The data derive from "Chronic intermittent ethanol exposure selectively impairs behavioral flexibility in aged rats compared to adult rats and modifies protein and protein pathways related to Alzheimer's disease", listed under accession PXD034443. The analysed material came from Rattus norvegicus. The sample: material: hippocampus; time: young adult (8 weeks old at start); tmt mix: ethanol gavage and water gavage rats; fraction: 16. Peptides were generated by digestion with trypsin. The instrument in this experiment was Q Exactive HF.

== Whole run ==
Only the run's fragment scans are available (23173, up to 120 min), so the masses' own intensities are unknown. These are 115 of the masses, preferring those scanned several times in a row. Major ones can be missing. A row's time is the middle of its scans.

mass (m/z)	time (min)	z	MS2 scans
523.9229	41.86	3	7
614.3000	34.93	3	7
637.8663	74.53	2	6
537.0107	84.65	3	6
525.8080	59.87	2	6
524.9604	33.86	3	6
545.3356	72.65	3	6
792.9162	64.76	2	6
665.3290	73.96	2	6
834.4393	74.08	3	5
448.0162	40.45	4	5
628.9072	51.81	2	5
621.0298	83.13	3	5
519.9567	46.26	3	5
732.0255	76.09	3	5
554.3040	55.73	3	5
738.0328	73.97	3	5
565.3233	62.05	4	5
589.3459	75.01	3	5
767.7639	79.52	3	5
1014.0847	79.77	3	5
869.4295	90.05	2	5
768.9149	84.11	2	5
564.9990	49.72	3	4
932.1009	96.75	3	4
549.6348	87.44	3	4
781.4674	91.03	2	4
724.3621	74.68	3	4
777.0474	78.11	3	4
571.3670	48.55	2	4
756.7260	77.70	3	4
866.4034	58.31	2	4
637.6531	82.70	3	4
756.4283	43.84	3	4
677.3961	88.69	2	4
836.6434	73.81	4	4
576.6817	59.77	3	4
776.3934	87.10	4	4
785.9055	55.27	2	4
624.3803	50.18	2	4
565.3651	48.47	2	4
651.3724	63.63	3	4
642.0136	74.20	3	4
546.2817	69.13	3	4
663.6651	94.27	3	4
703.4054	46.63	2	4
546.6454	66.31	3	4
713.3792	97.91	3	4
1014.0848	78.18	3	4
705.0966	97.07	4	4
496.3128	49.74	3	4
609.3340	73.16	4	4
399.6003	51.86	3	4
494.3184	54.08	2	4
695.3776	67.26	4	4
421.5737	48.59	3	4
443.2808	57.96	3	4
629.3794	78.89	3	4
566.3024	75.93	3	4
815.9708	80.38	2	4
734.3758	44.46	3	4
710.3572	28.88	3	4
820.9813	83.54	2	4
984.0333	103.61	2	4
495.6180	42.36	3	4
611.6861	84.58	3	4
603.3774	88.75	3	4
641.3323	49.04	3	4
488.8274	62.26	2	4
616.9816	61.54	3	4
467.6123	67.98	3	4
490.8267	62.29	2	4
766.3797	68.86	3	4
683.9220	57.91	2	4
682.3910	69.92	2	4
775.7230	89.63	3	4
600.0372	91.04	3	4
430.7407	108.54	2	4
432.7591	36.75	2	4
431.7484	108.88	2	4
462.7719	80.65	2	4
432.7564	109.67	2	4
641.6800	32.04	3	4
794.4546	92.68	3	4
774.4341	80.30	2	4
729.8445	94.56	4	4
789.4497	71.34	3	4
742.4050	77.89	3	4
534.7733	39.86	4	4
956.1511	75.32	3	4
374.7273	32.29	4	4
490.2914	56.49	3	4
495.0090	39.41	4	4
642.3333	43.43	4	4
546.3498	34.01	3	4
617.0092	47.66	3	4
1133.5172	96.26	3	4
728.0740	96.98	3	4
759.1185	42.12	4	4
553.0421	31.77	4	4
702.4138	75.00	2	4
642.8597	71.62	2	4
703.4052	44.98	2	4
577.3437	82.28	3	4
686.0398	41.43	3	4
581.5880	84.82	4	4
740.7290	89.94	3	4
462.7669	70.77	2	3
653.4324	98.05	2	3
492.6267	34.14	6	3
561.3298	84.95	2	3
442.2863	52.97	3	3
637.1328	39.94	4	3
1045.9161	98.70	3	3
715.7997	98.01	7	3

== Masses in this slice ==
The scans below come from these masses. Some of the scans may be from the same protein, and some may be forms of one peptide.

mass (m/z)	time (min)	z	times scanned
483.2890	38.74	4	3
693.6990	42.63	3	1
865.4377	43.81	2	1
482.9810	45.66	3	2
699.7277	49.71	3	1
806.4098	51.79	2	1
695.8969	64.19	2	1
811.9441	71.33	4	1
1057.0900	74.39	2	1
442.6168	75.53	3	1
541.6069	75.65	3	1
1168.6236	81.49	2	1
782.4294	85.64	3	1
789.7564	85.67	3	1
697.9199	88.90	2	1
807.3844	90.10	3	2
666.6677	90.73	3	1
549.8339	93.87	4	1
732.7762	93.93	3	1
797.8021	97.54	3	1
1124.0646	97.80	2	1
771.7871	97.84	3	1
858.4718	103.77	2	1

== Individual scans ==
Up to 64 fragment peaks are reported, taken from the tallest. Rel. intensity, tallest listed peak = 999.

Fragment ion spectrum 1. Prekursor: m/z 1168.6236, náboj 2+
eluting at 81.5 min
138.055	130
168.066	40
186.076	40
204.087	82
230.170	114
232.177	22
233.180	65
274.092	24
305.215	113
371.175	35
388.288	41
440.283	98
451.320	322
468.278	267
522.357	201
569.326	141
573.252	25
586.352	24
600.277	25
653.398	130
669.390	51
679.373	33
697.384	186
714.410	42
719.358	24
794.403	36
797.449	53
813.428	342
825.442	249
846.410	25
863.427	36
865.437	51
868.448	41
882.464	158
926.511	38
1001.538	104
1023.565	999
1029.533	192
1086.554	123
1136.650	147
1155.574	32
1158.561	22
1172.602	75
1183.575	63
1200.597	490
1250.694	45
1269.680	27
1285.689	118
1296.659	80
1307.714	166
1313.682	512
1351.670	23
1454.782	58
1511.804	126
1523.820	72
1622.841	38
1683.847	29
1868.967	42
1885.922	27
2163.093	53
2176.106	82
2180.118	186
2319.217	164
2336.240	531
Fragment matches: 1023.565 is y6, 2336.240 is precursor, 1313.682 is b9, 1200.597 is b8, 813.428 is y4, 451.320 is y1, 468.278 is b1, 825.442 is b4, 522.357 is y2, 1029.533 is b6, 697.384 is b3, 1307.714 is y9, 882.464 is b5, 1136.650 is y7, 569.326 is b2, 653.398 is y3, 1511.804 is y11, 1086.554 is b7, 1285.689 is a9, 305.215 is intact tag, 1001.538 is a6, 440.283 is a1, 1296.659 is b9-NH3, 1172.602 is a8, 1523.820 is b11, 1183.575 is b8-NH3, 1454.782 is y10, 797.449 is a4, 865.437 is b5-NH3, 669.390 is a3, 1250.694 is y8, 1868.967 is y14, 926.511 is y5, 1622.841 is y12-NH3, 371.175 is int. PIC[+57.0215], 679.373 is b3-H2O, 1683.847 is b12, 1885.922 is b14, 573.252 is int. PIC[+57.0215]MA
Matches:
- [+304.2071]-YTQQGFGNLPIC[+57.0215]MAK[+304.2071] - 0.99

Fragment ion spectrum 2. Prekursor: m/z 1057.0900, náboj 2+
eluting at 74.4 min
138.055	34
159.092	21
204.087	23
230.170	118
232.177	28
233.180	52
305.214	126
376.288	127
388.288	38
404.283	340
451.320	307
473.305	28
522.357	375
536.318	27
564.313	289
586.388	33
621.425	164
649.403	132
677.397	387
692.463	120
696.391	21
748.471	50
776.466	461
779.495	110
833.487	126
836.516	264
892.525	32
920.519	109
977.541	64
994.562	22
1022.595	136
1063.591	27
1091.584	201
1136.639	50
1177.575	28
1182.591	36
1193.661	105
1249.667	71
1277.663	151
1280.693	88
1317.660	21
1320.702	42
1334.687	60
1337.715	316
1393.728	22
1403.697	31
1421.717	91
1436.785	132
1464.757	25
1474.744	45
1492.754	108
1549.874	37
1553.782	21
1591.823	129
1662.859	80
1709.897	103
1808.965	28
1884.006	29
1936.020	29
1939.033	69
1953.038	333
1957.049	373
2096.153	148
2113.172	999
Fragment matches: 2113.172 is precursor, 776.466 is b4, 677.397 is b3, 522.357 is y2, 404.283 is b1, 1337.715 is y11, 451.320 is y1, 564.313 is b2, 836.516 is y6, 1091.584 is b8, 621.425 is y3, 1277.663 is b9, 1022.595 is y7, 649.403 is a3, 1436.785 is y12, 1591.823 is b13, 376.288 is a1, 833.487 is b5, 305.214 is intact tag, 692.463 is y4, 779.495 is y5, 920.519 is b6, 1492.754 is b12, 1193.661 is y9, 1709.897 is y14, 1421.717 is b11, 1280.693 is y10, 1662.859 is b14, 1249.667 is a9, 977.541 is b7, 1334.687 is b10, 1136.639 is y8, 748.471 is a4, 1474.744 is b12-H2O, 1549.874 is y13, 892.525 is a6, 1403.697 is b11-H2O, 1063.591 is a8, 536.318 is a2, 1464.757 is a12, 1393.728 is a11, 159.092 is imm W, 1317.660 is b10-NH3
Matches:
- [+304.2071]-VC[+57.0215]IVGSGNWGSAVAK[+304.2071] - 0.99

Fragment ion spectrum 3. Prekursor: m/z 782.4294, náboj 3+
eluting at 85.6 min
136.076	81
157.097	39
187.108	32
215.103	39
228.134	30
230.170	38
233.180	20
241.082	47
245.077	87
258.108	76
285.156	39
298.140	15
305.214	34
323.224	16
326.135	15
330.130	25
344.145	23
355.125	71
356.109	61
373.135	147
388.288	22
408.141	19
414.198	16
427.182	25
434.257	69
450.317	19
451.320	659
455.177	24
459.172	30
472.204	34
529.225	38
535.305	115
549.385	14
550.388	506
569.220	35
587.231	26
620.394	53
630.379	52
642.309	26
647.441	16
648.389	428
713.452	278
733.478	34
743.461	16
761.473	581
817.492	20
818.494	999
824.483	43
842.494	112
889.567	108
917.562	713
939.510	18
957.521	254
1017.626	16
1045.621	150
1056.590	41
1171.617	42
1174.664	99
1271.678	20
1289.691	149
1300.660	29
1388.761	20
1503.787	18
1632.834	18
Fragment matches: 818.494 is b5, 917.562 is b6, 451.320 is y1, 761.473 is b4, 550.388 is y2, 648.389 is b3, 713.452 is y3, 957.521 is y5, 1045.621 is b7, 1289.691 is b9, 373.135 is int. QED, 535.305 is b2, 842.494 is y4, 889.567 is a6, 1174.664 is b8, 245.077 is int. ED, 136.076 is imm Y, 258.108 is int. QE, 355.125 is int. QED-H2O, 434.257 is b1, 620.394 is a3, 630.379 is b3-H2O, 824.483 is y4-H2O, 1171.617 is y7, 1056.590 is y6, 157.097 is int. GV, 215.103 is int. DV, 285.156 is int. GVQ, 305.214 is intact tag, 733.478 is a4, 472.204 is int. VQED, 187.108 is int. DV-CO, 228.134 is int. VQ, 459.172 is int. EDVD, 1300.660 is y8, 330.130 is int. DVD, 344.145 is int. EDV, 1271.678 is b9-H2O, 1388.761 is b10, 408.141 is int. DEY, 939.510 is y5-H2O, 1503.787 is b11, 1632.834 is b12, 1017.626 is a7, 743.461 is b4-H2O, 414.198 is int. GVQE, 326.135 is int. EDV-H2O
Matches:
- [+304.2071]-ETLLGVQEDVDEYVK[+304.2071] - 0.99

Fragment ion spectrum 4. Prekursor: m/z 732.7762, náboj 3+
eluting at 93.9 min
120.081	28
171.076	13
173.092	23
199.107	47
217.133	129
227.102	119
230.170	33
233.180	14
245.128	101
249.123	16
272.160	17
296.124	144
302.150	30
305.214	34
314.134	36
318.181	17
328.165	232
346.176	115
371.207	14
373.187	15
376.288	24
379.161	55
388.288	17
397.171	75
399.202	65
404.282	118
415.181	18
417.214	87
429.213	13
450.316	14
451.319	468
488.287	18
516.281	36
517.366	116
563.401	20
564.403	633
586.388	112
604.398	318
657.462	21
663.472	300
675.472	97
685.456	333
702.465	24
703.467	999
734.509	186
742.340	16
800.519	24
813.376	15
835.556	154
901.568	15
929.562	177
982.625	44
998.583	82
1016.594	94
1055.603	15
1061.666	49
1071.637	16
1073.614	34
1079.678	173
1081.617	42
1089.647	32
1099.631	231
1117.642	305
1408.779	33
Fragment matches: 703.467 is b4, 564.403 is y2, 451.319 is y1, 685.456 is b4-H2O, 604.398 is b3, 1117.642 is b8, 663.472 is y3, 328.165 is int. TPF-H2O, 1099.631 is b8-H2O, 734.509 is y4, 929.562 is b6, 1079.678 is y7, 835.556 is y5, 296.124 is int. PES-H2O, 217.133 is int. PF-CO, 227.102 is int. PE, 404.282 is b1, 517.366 is b2, 346.176 is int. TPF, 586.388 is b3-H2O, 245.128 is int. PF, 675.472 is a4, 1016.594 is b7, 417.214 is int. PFTA, 998.583 is b7-H2O, 1061.666 is y7-H2O, 199.107 is int. TP, 982.625 is y6, 516.281 is int. PFTAV, 314.134 is int. PES, 305.214 is intact tag, 1089.647 is a8, 120.081 is imm F, 376.288 is a1, 800.519 is b5, 173.092 is int. TA, 415.181 is int. PEST, 272.160 is int. TAV, 249.123 is int. FT, 901.568 is a6
Matches:
- [+304.2071]-VLSVPESTPFTAVLK[+304.2071] - 0.99

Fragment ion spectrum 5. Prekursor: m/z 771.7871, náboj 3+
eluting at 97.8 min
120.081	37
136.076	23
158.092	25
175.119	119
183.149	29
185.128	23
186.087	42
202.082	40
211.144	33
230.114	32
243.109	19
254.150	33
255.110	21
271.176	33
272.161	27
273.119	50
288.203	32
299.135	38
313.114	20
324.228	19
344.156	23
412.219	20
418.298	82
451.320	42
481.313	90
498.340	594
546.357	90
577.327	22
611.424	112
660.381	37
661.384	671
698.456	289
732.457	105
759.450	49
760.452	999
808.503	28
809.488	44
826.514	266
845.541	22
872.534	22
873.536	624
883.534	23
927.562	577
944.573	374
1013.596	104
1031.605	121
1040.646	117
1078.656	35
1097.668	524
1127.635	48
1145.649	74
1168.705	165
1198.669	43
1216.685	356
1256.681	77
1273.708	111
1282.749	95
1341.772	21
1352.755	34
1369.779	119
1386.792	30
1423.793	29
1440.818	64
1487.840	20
Fragment matches: 760.452 is b4, 661.384 is b3, 873.536 is b5, 498.340 is y4, 927.562 is y8, 1097.668 is y10, 944.573 is b6, 1216.685 is b9, 698.456 is y6, 826.514 is y7, 1168.705 is y11, 1031.605 is b7, 175.119 is y1, 1369.779 is y13, 1040.646 is y9, 611.424 is y5, 1273.708 is b10, 732.457 is a4, 1013.596 is b7-H2O, 1282.749 is y12, 481.313 is y4-NH3, 546.357 is b2, 418.298 is b1, 1256.681 is b10-NH3, 1145.649 is b8, 1440.818 is y14, 273.119 is int. ASN, 1127.635 is b8-H2O, 809.488 is y7-NH3, 1198.669 is b9-H2O, 186.087 is int. NA, 202.082 is int. SN, 1352.755 is y13-NH3, 271.176 is y2-NH3, 254.150 is int. LAS-H2O, 211.144 is int. IP, 230.114 is int. TQ, 288.203 is y2, 1386.792 is b11, 183.149 is int. IP-CO, 1423.793 is y14-NH3, 808.503 is y7-H2O, 272.161 is int. LAS, 158.092 is y1-NH3, 185.128 is int. LA, 344.156 is int. ASNA, 845.541 is a5, 255.110 is int. ASN-H2O, 1487.840 is b12, 324.228 is int. IPI, 243.109 is int. NAG
Matches:
- [+304.2071]-LQDVLASNAGLTQSIPILR - 0.99

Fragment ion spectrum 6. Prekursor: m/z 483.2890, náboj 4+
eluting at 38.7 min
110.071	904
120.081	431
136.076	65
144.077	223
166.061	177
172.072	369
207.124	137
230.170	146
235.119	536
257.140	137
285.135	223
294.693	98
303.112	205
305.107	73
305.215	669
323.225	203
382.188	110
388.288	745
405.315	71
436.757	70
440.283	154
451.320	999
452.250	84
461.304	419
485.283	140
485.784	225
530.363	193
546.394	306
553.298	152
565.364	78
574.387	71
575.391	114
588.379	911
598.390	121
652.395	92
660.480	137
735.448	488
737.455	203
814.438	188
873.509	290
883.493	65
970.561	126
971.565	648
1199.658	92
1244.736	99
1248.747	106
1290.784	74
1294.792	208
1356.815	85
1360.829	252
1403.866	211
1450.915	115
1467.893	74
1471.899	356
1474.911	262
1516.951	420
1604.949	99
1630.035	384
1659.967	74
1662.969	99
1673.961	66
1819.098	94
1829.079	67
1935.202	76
Fragment matches: 451.320 is y1, 588.379 is y2, 110.071 is imm H, 305.215 is intact tag, 735.448 is y3, 120.081 is imm F, 172.072 is b2, 144.077 is a2, 303.112 is b3, 485.283 is y5++, 382.188 is int. PHF, 294.693 is y2++, 436.757 is y4++
Matches:
- NGMILK[+304.2071]PHFHK[+304.2071] - 0.99

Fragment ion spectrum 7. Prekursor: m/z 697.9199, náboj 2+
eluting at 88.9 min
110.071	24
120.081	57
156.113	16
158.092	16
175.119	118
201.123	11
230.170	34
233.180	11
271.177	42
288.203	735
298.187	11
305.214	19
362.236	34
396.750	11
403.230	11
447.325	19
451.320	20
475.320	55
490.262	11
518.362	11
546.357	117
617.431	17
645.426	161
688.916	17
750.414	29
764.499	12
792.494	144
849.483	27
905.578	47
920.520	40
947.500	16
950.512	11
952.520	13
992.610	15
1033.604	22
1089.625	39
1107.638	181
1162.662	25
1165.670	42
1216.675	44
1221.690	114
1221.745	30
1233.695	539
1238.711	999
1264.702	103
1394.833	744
Fragment matches: 1394.833 is precursor, 288.203 is y2, 1107.638 is b8, 645.426 is b4, 792.494 is b5, 175.119 is y1, 546.357 is b3, 120.081 is imm F, 475.320 is b2, 905.578 is b6, 271.177 is y2-NH3, 920.520 is y8, 1089.625 is b8-H2O, 362.236 is b1, 750.414 is y6, 849.483 is y7, 1033.604 is y9, 305.214 is intact tag, 447.325 is a2, 617.431 is a4, 688.916 is precursor-H2O++, 158.092 is y1-NH3, 992.610 is b7, 764.499 is a5, 518.362 is a3, 201.123 is int. IS, 490.262 is y4, 403.230 is y3
Matches:
- [+304.2071]-GLAVFISDIR - 0.99

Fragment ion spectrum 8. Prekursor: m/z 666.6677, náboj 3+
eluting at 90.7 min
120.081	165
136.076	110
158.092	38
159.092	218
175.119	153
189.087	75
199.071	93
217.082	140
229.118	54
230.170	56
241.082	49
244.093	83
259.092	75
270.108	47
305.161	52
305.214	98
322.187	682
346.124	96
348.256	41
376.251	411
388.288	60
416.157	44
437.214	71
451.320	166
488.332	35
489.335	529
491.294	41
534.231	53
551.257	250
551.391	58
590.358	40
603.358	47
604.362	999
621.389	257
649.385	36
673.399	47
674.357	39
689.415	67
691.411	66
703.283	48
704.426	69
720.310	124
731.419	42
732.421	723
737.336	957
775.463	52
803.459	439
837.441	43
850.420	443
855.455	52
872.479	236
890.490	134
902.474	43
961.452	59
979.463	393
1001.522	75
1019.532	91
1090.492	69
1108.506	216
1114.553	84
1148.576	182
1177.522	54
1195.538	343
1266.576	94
Fragment matches: 604.362 is b3, 737.336 is y5, 732.421 is b4, 322.187 is y2, 489.335 is b2, 850.420 is y6, 803.459 is b5, 376.251 is b1, 979.463 is y7, 1195.538 is y9, 551.257 is y4, 872.479 is b6-H2O, 159.092 is imm W, 1108.506 is y8, 1148.576 is b8, 120.081 is imm F, 175.119 is y1, 217.082 is int. SE, 890.490 is b6, 720.310 is y5-NH3, 305.214 is intact tag, 346.124 is int. SEE, 1266.576 is y10, 199.071 is int. SE-H2O, 1019.532 is b7, 244.093 is int. DQ, 259.092 is int. EE, 1001.522 is b7-H2O, 189.087 is int. SE-CO, 437.214 is y3, 704.426 is a4, 1090.492 is y8-H2O, 961.452 is y7-H2O, 229.118 is int. LD, 1177.522 is y9-H2O, 534.231 is y4-NH3, 775.463 is a5, 305.161 is y2-NH3, 241.082 is int. EE-H2O, 416.157 is int. WND, 348.256 is a1, 158.092 is y1-NH3
Matches:
- [+304.2071]-ALDQASEEIWNDFR - 0.99

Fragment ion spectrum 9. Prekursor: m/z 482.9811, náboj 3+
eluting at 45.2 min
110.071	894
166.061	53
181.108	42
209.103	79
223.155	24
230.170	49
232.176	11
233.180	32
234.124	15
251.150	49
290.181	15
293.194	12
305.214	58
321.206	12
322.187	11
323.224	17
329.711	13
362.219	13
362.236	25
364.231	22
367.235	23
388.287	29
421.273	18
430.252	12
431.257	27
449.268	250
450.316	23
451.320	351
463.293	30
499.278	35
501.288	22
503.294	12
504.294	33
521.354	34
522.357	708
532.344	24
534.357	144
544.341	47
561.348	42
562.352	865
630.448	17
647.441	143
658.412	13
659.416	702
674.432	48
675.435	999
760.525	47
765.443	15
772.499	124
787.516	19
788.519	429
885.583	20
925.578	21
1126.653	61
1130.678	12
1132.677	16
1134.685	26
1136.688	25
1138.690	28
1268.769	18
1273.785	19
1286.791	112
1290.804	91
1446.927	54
Fragment matches: 675.435 is b4, 110.071 is imm H, 562.352 is b3, 522.357 is y2, 659.416 is y3, 788.519 is b5, 451.320 is y1, 449.268 is b2, 534.357 is a3, 647.441 is a4, 772.499 is y4, 209.103 is int. HA, 305.214 is intact tag, 1446.927 is precursor, 251.150 is int. IH, 544.341 is b3-H2O, 760.525 is a5, 181.108 is int. HA-CO, 463.293 is b6++, 431.257 is b2-H2O, 362.236 is b1, 223.155 is int. IH-CO, 925.578 is b6, 885.583 is y5, 421.273 is a2, 322.187 is int. IHA
Matches:
- [+304.2071]-GSLIIHAK[+304.2071] - 0.99

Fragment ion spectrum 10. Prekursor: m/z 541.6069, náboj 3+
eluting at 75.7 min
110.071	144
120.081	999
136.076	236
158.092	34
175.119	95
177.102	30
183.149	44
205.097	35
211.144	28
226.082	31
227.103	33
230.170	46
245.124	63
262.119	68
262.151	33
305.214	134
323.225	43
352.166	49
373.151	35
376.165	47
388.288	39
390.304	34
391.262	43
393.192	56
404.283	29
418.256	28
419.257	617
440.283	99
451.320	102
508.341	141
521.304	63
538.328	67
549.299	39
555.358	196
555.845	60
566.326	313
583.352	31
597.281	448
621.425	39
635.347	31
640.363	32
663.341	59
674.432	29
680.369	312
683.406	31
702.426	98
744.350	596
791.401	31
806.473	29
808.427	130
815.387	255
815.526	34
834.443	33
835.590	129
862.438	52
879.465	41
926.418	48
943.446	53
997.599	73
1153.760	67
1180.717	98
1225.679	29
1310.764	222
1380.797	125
Fragment matches: 120.081 is imm F, 419.257 is b1, 744.350 is y6, 597.281 is y5, 566.326 is b2, 680.369 is b3, 815.387 is y7, 305.214 is intact tag, 808.427 is b4, 175.119 is y1, 262.119 is y4-NH3++, 538.328 is a2, 245.124 is y2-NH3, 663.341 is b3-NH3, 393.192 is y3, 943.446 is y8, 862.438 is b5-NH3, 352.166 is int. FGF, 926.418 is y8-NH3, 376.165 is y3-NH3, 391.262 is a1, 879.465 is b5, 549.299 is b2-NH3, 205.097 is int. FG, 158.092 is y1-NH3, 262.151 is y2, 791.401 is b4-NH3, 177.102 is int. FG-CO
Matches:
- [+304.2071]-NFNQAFGFMSR - 0.99

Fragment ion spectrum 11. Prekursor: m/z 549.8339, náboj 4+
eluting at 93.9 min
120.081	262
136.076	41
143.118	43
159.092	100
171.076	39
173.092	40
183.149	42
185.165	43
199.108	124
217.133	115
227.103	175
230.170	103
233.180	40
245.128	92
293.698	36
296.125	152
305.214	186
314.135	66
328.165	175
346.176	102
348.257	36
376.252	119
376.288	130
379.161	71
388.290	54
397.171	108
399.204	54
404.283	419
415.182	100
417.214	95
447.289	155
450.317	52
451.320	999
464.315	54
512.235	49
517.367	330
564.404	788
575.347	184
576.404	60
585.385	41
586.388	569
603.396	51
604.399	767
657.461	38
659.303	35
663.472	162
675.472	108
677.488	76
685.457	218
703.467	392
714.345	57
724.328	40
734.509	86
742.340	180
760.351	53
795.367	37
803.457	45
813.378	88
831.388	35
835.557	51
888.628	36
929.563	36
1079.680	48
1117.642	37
The same neutral mass as scan 4, in a different charge state and at about the same time. The peaks in common include that scan's b6, b8, y1, y2, y3, y4, y5 and y7.
Fragment matches: 451.320 is y1, 564.404 is y2, 604.399 is b3, 586.388 is b3-H2O, 404.283 is b1, 703.467 is b4, 517.367 is b2, 120.081 is imm F, 685.457 is b4-H2O, 305.214 is intact tag, 227.103 is int. PE, 328.165 is int. TPF-H2O, 663.472 is y3, 296.125 is int. PES-H2O, 376.288 is a1, 199.108 is int. TP, 217.133 is int. PF-CO, 675.472 is a4, 346.176 is int. TPF, 415.182 is int. PEST, 417.214 is int. PFTA, 245.128 is int. PF, 734.509 is y4, 314.135 is int. PES, 576.404 is a3, 835.557 is y5, 512.235 is int. PESTP, 1079.680 is y7, 173.092 is int. TA, 1117.642 is b8, 929.563 is b6, 659.303 is int. PESTPF
Matches:
- [+304.2071]-VLSVPESTPFTAVLK[+304.2071] - 0.99

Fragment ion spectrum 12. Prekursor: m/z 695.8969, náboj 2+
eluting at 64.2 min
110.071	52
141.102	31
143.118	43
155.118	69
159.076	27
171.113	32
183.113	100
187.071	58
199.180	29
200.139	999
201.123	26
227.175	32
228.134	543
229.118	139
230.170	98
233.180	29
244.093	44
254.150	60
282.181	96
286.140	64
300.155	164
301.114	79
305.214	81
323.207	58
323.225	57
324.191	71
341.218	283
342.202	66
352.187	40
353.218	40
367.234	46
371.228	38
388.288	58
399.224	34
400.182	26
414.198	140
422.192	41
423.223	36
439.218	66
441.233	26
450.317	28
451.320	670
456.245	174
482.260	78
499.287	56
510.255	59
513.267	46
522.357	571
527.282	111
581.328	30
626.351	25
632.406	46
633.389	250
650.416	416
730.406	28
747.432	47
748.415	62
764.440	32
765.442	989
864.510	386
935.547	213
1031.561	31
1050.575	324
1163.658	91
Fragment matches: 200.139 is a2, 765.442 is y4, 451.320 is y1, 522.357 is y2, 228.134 is b2, 650.416 is y3, 864.510 is y5, 1050.575 is y7, 341.218 is b3, 633.389 is y3-NH3, 935.547 is y6, 456.245 is b4, 300.155 is int. LDA, 414.198 is int. AVDQ, 229.118 is int. LD, 527.282 is b5, 1163.658 is y8, 305.214 is intact tag, 324.191 is b3-NH3, 439.218 is b4-NH3, 342.202 is int. LLD, 286.140 is int. DAV, 748.415 is y4-NH3, 510.255 is b5-NH3, 187.071 is int. DA, 323.207 is b3-H2O, 499.287 is a5, 747.432 is y4-H2O, 632.406 is y3-H2O, 244.093 is int. DQ, 143.118 is int. AV-CO, 399.224 is int. LDAV, 227.175 is int. LL, 171.113 is int. AV, 199.180 is int. LL-CO, 159.076 is int. DA-CO, 201.123 is int. LD-CO, 626.351 is b6
Matches:
- NLLDAVDQAK[+304.2071] - 0.99

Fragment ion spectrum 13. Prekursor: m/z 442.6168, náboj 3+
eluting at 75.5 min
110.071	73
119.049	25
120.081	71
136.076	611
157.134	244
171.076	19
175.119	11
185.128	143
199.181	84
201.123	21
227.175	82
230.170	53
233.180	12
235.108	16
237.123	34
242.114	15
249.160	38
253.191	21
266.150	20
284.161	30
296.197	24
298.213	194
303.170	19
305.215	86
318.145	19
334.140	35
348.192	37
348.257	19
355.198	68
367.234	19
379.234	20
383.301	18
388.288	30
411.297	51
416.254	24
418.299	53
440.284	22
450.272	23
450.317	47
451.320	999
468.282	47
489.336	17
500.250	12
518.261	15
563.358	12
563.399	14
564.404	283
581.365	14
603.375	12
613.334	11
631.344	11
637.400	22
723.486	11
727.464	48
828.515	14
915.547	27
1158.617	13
Fragment matches: 451.320 is y1, 136.076 is imm Y, 564.404 is y2, 157.134 is a2, 298.213 is b3, 185.128 is b2, 305.215 is intact tag, 199.181 is int. LL-CO, 227.175 is int. LL, 411.297 is b4, 727.464 is y3, 915.547 is y5, 201.123 is int. LS, 383.301 is a4, 828.515 is y4, 581.365 is b6-H2O
Matches:
- ALLLSTYIK[+304.2071] - 0.99

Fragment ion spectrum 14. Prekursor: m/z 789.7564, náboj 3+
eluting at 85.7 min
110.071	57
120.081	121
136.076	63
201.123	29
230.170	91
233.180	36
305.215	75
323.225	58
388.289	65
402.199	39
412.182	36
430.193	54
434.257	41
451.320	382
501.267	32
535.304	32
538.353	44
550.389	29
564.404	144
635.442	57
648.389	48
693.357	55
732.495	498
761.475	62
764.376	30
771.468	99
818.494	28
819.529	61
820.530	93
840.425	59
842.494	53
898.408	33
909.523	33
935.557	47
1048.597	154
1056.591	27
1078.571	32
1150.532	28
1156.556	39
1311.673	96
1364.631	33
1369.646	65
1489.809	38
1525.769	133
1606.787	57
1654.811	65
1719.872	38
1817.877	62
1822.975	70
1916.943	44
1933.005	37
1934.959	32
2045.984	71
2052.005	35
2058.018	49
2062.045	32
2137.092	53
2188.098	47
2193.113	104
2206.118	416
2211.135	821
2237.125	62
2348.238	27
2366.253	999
Against scan 3, the neutral mass is about 21.98 Da heavier. Recurring here: scan 3's b2, b3, b4, b5, y1, y2, y4 and y6. Shifted by that mass: that scan's b9 to 1311.673, b11 to 1525.769, b12 to 1654.811.
Fragment matches: 451.320 is y1, 1525.769 is b11, 1311.673 is b9, 305.215 is intact tag, 1654.811 is b12, 136.076 is imm Y, 1817.877 is b13, 761.475 is b4, 1606.787 is y11, 842.494 is y4, 648.389 is b3, 1916.943 is b14, 434.257 is b1, 1719.872 is y12, 535.304 is b2, 550.389 is y2, 818.494 is b5, 1056.591 is y6
Matches:
- [+304.2071]-ETLLGVQEDVDEYVK[+304.2071] + a sodium ion in place of a proton (+21.982 Da) (site open) - 0.90

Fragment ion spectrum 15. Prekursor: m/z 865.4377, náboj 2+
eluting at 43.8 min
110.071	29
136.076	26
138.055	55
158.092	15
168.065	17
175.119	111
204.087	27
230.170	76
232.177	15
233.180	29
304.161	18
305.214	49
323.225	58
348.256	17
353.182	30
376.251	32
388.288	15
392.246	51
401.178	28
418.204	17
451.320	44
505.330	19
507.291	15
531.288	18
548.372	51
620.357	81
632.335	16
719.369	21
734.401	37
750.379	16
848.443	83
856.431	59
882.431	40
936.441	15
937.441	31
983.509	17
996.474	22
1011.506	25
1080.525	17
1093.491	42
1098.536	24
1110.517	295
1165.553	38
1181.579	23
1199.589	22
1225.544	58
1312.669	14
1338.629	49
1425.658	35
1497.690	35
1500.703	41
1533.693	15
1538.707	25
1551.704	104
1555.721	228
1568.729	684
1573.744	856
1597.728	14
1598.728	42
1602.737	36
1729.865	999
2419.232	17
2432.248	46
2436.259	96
Fragment matches: 1729.865 is precursor, 1110.517 is y9, 175.119 is y1, 848.443 is b5, 620.357 is b3, 856.431 is precursor-H2O++, 1225.544 is y10, 392.246 is b1, 305.214 is intact tag, 1338.629 is y11, 1093.491 is y9-NH3, 882.431 is y7, 734.401 is b4, 401.178 is y3-NH3, 136.076 is imm Y, 1011.506 is b6, 1098.536 is b7, 1181.579 is b8-H2O, 996.474 is y8, 1199.589 is b8, 719.369 is y6, 505.330 is b2, 304.161 is y2, 531.288 is y4, 418.204 is y3, 1080.525 is b7-H2O, 983.509 is a6, 632.335 is y5, 158.092 is y1-NH3, 1312.669 is b9
Matches:
- [+304.2071]-SLDNNYSTLNER - 0.99

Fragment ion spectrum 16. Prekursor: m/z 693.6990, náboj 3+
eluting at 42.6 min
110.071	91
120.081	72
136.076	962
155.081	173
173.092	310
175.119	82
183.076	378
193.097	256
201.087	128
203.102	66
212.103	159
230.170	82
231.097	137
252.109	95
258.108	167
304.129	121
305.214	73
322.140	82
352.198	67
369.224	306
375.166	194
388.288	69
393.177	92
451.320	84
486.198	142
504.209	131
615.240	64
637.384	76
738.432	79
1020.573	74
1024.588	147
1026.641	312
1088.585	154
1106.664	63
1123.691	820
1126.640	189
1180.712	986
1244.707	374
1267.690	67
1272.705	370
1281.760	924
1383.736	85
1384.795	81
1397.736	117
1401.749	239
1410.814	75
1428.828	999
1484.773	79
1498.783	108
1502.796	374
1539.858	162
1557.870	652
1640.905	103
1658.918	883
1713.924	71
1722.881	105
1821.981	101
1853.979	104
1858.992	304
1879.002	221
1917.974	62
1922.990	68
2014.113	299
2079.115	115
Fragment matches: 1428.828 is y10, 1180.712 is y8, 136.076 is imm Y, 1281.760 is y9, 1658.918 is y12, 1123.691 is y7, 1557.870 is y11, 183.076 is b2-H2O, 1026.641 is y6, 173.092 is a2, 369.224 is y3, 1879.002 is y14, 155.081 is int. GP, 258.108 is b3, 1539.858 is y11-H2O, 231.097 is int. TE, 504.209 is b5-H2O, 201.087 is b2, 304.129 is int. GYT-H2O, 1640.905 is y12-H2O, 1821.981 is y13, 393.177 is int. AGYT, 175.119 is y1, 322.140 is int. GYT, 1410.814 is y10-H2O, 305.214 is intact tag, 120.081 is imm F, 352.198 is y3-NH3, 203.102 is int. TE-CO, 1106.664 is y7-NH3
Matches:
- EAGYTEFTGPPQK[+304.2071]PPR - 0.99

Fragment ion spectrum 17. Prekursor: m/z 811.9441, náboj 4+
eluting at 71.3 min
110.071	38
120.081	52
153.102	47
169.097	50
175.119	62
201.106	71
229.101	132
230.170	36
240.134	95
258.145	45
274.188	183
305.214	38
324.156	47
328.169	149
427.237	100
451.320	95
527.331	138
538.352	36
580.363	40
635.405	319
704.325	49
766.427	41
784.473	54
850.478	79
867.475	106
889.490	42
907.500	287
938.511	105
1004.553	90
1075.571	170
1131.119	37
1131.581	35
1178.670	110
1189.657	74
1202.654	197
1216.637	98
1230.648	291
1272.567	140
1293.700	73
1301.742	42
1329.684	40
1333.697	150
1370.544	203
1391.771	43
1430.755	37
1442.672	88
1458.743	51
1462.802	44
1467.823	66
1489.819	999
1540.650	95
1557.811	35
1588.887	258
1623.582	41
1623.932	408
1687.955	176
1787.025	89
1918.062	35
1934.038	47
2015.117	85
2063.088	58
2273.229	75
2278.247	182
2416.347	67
Fragment matches: 1489.819 is y10, 1230.648 is b12, 907.500 is b9, 1588.887 is y11, 1202.654 is a12, 274.188 is y2, 1687.955 is y12, 328.169 is int. PMV, 527.331 is b5, 229.101 is int. PM, 1178.670 is y7, 427.237 is int. PMVV, 240.134 is b3-H2O, 1004.553 is b10, 1787.025 is y13, 2015.117 is y15, 850.478 is b8, 1293.700 is y8, 201.106 is int. PM-CO, 175.119 is y1, 1458.743 is b14, 324.156 is int. PPE, 258.145 is b3, 889.490 is b9-H2O, 305.214 is intact tag, 1430.755 is a14, 1918.062 is y14, 1557.811 is b15
Matches:
- VGTLRPPEGPPEPMVVVPVDVEK[+304.2071]EDVR - 0.99

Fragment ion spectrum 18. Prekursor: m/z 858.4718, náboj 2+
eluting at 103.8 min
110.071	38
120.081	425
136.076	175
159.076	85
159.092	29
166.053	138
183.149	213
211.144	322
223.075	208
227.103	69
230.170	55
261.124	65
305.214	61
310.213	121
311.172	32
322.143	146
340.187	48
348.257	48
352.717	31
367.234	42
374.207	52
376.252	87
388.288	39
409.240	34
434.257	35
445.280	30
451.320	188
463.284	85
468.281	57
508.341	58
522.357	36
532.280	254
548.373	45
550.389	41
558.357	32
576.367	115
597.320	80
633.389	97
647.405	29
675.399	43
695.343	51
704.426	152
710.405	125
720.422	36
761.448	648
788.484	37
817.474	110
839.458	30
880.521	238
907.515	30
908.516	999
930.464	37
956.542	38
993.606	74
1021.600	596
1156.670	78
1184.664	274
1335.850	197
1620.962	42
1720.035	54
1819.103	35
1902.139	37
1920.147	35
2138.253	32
Fragment matches: 908.516 is b7, 761.448 is b6, 1021.600 is b8, 120.081 is imm F, 211.144 is int. PL, 1184.664 is b9, 532.280 is y5, 880.521 is a7, 183.149 is int. PL-CO, 223.075 is y2, 136.076 is imm Y, 704.426 is b5, 322.143 is y3, 166.053 is y1, 310.213 is int. PLV, 576.367 is b3, 633.389 is b4, 376.252 is b1, 463.284 is b2, 159.076 is y2-CH4SO, 1156.670 is a9, 993.606 is a8, 261.124 is int. YP, 305.214 is intact tag, 468.281 is y5-CH4SO, 374.207 is int. IYP, 695.343 is y6, 348.257 is a1, 548.373 is a3, 367.234 is int. PLVG, 558.357 is b3-H2O
Matches:
- [+304.2071]-ASIGAGFIYPLVGM[+15.9949] - 0.99

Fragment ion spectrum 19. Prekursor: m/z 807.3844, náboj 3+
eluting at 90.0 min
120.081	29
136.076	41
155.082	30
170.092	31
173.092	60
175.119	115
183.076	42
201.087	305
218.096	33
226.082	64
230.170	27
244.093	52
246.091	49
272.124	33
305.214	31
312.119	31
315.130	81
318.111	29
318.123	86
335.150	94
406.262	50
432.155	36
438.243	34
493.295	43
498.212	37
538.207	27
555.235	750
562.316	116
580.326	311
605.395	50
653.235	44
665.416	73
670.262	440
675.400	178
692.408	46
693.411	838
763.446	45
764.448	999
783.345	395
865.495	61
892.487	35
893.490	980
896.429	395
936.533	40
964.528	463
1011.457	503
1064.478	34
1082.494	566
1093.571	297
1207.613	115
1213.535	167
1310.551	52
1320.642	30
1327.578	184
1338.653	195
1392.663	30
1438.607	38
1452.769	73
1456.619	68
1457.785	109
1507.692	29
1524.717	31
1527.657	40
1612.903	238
Fragment matches: 764.448 is b5, 893.490 is b6, 693.411 is b4, 555.235 is y4, 1082.494 is y9, 1011.457 is y8, 964.528 is b7, 670.262 is y5, 783.345 is y6, 896.429 is y7, 580.326 is b3, 201.087 is int. AE, 1093.571 is b8, 1338.653 is b10, 1327.578 is y11, 675.400 is b4-H2O, 1213.535 is y10, 562.316 is b3-H2O, 175.119 is y1, 1207.613 is b9, 335.150 is y2, 318.123 is y2-NH3, 315.130 is int. AEN, 665.416 is a4, 1456.619 is y12, 226.082 is int. EN-H2O, 865.495 is a6, 173.092 is int. AE-CO, 1310.551 is y11-NH3, 244.093 is int. EN, 406.262 is b1, 246.091 is int. NM, 653.235 is y5-NH3, 493.295 is b2, 183.076 is int. AE-H2O, 136.076 is imm Y, 936.533 is a7, 1527.657 is y13, 1438.607 is y12-H2O, 498.212 is y3, 432.155 is int. NMAD, 1064.478 is y9-H2O, 272.124 is int. AEA, 218.096 is int. NM-CO, 1524.717 is b12, 305.214 is intact tag, 1320.642 is b10-H2O, 1392.663 is b11-NH3, 1507.692 is b12-NH3, 318.111 is int. MAD, 538.207 is y4-NH3
Matches:
- [+304.2071]-TSSLAEAENMADLIDGYC[+57.0215]R - 0.99

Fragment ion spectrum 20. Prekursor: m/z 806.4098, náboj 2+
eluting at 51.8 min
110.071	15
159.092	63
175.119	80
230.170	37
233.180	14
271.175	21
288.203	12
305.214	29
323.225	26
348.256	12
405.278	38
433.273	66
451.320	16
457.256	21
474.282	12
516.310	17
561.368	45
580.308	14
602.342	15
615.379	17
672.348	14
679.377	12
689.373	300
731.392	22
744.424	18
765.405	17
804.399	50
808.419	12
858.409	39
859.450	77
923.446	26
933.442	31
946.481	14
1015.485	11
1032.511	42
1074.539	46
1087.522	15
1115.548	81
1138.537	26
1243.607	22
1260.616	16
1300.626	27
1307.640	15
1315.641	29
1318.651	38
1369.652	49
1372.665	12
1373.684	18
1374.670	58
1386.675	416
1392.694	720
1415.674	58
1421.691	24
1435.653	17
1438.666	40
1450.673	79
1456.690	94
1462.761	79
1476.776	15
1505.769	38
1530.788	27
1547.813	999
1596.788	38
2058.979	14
Fragment matches: 689.373 is y5, 1115.548 is y9-CH4SO, 175.119 is y1, 859.450 is b5-CH4SO, 433.273 is b1, 159.092 is imm W, 804.399 is y6, 1074.539 is b7-CH4SO, 1032.511 is y8, 405.278 is a1, 933.442 is y7, 305.214 is intact tag, 923.446 is b5, 1138.537 is b7, 271.175 is y2-NH3, 457.256 is y3-NH3, 744.424 is b4-CH4SO, 516.310 is b2-CH4SO, 615.379 is b3-CH4SO, 1260.616 is b8-CH4SO, 602.342 is y4, 580.308 is b2, 946.481 is b6-CH4SO, 672.348 is y5-NH3, 474.282 is y3, 679.377 is b3, 808.419 is b4, 288.203 is y2, 1015.485 is y8-NH3
Matches:
- [+304.2071]-QM[+15.9949]VEDSQWLR - 0.99

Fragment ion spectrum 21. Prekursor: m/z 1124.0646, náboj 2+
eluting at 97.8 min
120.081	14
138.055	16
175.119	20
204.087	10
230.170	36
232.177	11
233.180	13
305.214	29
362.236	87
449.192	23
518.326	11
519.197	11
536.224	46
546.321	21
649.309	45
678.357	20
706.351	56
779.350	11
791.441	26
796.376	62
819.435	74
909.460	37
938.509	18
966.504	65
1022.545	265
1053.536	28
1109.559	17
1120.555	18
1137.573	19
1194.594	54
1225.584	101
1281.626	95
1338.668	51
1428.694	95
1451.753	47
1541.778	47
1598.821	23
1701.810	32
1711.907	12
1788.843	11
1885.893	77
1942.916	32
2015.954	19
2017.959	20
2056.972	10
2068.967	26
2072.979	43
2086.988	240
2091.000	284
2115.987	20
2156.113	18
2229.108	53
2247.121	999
Fragment matches: 2247.121 is precursor, 1022.545 is y9, 1225.584 is b9, 1281.626 is y12, 1428.694 is y13, 362.236 is b1, 1885.893 is y17, 819.435 is b5, 966.504 is b6, 796.376 is y7, 706.351 is b4, 1194.594 is y11, 1338.668 is b10, 1541.778 is y14, 1451.753 is b11, 536.224 is y5, 649.309 is y6, 909.460 is y8, 1701.810 is y15, 305.214 is intact tag, 1053.536 is b7, 791.441 is a5, 449.192 is y4, 1598.821 is b12, 546.321 is b3, 678.357 is a4, 175.119 is y1, 1137.573 is y10, 1120.555 is y10-NH3, 938.509 is a6, 120.081 is imm F, 1711.907 is b13, 519.197 is y5-NH3, 518.326 is a3, 1788.843 is y16, 779.350 is y7-NH3
Matches:
- [+304.2071]-GPSC[+57.0215]LFSGDLLFLSGC[+57.0215]GR - 0.99

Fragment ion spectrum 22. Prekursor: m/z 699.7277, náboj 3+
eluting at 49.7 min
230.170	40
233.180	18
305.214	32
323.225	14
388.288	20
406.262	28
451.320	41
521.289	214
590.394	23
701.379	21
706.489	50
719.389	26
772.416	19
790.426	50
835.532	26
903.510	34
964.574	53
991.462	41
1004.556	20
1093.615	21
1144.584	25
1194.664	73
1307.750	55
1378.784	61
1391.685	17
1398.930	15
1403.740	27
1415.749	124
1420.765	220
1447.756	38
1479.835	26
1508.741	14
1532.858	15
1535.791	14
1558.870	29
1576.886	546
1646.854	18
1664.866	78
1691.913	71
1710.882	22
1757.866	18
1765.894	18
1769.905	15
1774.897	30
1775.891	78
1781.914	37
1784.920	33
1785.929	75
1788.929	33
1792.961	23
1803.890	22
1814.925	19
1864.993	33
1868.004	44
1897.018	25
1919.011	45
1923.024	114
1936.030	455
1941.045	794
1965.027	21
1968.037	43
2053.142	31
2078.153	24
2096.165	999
Fragment matches: 1576.886 is y11, 521.289 is b2, 1194.664 is y7, 1691.913 is y12, 1378.784 is y9, 1307.750 is y8, 964.574 is y5, 790.426 is b5, 706.489 is y3, 451.320 is y1, 903.510 is b6, 305.214 is intact tag, 1558.870 is y11-H2O, 406.262 is b1, 835.532 is y4, 719.389 is b4, 1479.835 is y10, 590.394 is y2-NH3, 1093.615 is y6, 701.379 is b4-H2O, 1004.556 is b7, 772.416 is b5-H2O, 1646.854 is b12, 1391.685 is b10
Matches:
- [+304.2071]-TDPTALTEEEVRK[+304.2071] - 0.99

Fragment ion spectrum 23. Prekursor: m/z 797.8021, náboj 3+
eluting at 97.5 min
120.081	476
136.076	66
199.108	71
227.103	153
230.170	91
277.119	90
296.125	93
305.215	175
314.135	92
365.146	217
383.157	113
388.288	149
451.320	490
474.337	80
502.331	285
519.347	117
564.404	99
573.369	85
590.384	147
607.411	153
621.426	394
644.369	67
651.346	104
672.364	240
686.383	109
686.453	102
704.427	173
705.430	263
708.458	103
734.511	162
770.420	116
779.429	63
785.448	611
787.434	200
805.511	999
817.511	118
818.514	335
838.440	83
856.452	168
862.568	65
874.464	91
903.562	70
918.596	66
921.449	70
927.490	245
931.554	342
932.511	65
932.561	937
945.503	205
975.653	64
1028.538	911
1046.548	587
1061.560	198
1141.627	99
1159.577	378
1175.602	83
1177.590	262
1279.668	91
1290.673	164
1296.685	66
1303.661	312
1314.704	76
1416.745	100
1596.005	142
Fragment matches: 785.448 is b5, 451.320 is y1, 120.081 is imm F, 621.426 is y3, 1303.661 is b9, 672.364 is b4, 1061.560 is b7, 305.215 is intact tag, 734.511 is y4, 1416.745 is b10, 564.404 is y2, 1175.602 is b8, 644.369 is a4, 862.568 is y5, 932.511 is b6, 975.653 is y6
Matches:
- [+304.2071]-N[-17.0265]NGVLFENQLLQIGLK[+304.2071] - 0.35
- [+304.2071]-NN[-17.0265]GVLFENQLLQIGLK[+304.2071] - 0.35
- something else - 0.30
Localization is not certain.

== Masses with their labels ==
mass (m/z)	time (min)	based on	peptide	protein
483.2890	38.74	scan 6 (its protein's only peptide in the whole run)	NGMILK[+304.2071]PHFHK[+304.2071]	Rpl13 (rests on one peptide)
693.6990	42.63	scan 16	EAGYTEFTGPPQK[+304.2071]PPR	Ptk2b
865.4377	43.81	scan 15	[+304.2071]-SLDNNYSTLNER	Ctnnd1
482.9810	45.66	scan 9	[+304.2071]-GSLIIHAK[+304.2071]	Ptk2b
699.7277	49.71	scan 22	[+304.2071]-TDPTALTEEEVRK[+304.2071]	Mthfd1l
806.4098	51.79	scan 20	[+304.2071]-QM[+15.9949]VEDSQWLR	Ptk2b
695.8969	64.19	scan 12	NLLDAVDQAK[+304.2071]	Ptk2b
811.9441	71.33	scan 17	VGTLRPPEGPPEPMVVVPVDVEK[+304.2071]EDVR	Ptk2b
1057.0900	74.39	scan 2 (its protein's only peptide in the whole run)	[+304.2071]-VC[+57.0215]IVGSGNWGSAVAK[+304.2071]	Gpd1l (rests on one peptide)
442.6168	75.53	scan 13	ALLLSTYIK[+304.2071]	Ap2a2
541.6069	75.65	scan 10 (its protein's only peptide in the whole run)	[+304.2071]-NFNQAFGFMSR	4a-hydroxytetrahydrobiopterin dehydratase (A6KAP8) (rests on one peptide)
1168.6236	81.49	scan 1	[+304.2071]-YTQQGFGNLPIC[+57.0215]MAK[+304.2071]	Mthfd1l
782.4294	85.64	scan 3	[+304.2071]-ETLLGVQEDVDEYVK[+304.2071]	Rcn2
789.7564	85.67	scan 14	[+304.2071]-ETLLGVQEDVDEYVK[+304.2071] and a sodium ion in place of a proton (+21.982 Da), position not fixed by the fragments	Rcn2
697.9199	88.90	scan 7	[+304.2071]-GLAVFISDIR	Ap2a2
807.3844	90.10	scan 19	[+304.2071]-TSSLAEAENMADLIDGYC[+57.0215]R	Ptk2b
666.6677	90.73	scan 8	[+304.2071]-ALDQASEEIWNDFR	Metap2
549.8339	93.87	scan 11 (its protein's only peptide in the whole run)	[+304.2071]-VLSVPESTPFTAVLK[+304.2071]	Ufm1 (rests on one peptide)
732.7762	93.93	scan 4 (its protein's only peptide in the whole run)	[+304.2071]-VLSVPESTPFTAVLK[+304.2071]	Ufm1 (rests on one peptide)
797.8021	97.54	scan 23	[+304.2071]-N[-17.0265]NGVLFENQLLQIGLK[+304.2071] (only a guess)	Ap2a2, if the peptide is right
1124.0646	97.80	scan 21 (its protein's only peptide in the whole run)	[+304.2071]-GPSC[+57.0215]LFSGDLLFLSGC[+57.0215]GR	Pnkd (rests on one peptide)
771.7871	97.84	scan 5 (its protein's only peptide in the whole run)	[+304.2071]-LQDVLASNAGLTQSIPILR	Prrc2b (rests on one peptide)
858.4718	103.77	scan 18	[+304.2071]-ASIGAGFIYPLVGM[+15.9949]	Mthfd1l

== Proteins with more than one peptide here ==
- Scans 1, 18 and 22: 3 peptides of Monofunctional C1-tetrahydrofolate synthase, mitochondrial (Mthfd1l, B2GUZ3). These scans cover residues 547-559, 894-908 and 935-948 of its 977 residues.
- Scans 7 and 13: 2 peptides of AP-2 complex subunit alpha-2 (Ap2a2, P18484). These scans cover residues 12-21 and 538-546 of its 938 residues. Scan 23 may belong here too.
- Scans 9, 12, 16, 17, 19 and 20: 6 peptides of Protein-tyrosine kinase 2-beta (Ptk2b, P70600). These scans cover residues 13-39, 335-353, 360-367, 814-823, 846-861 and 989-998 of its 1009 residues.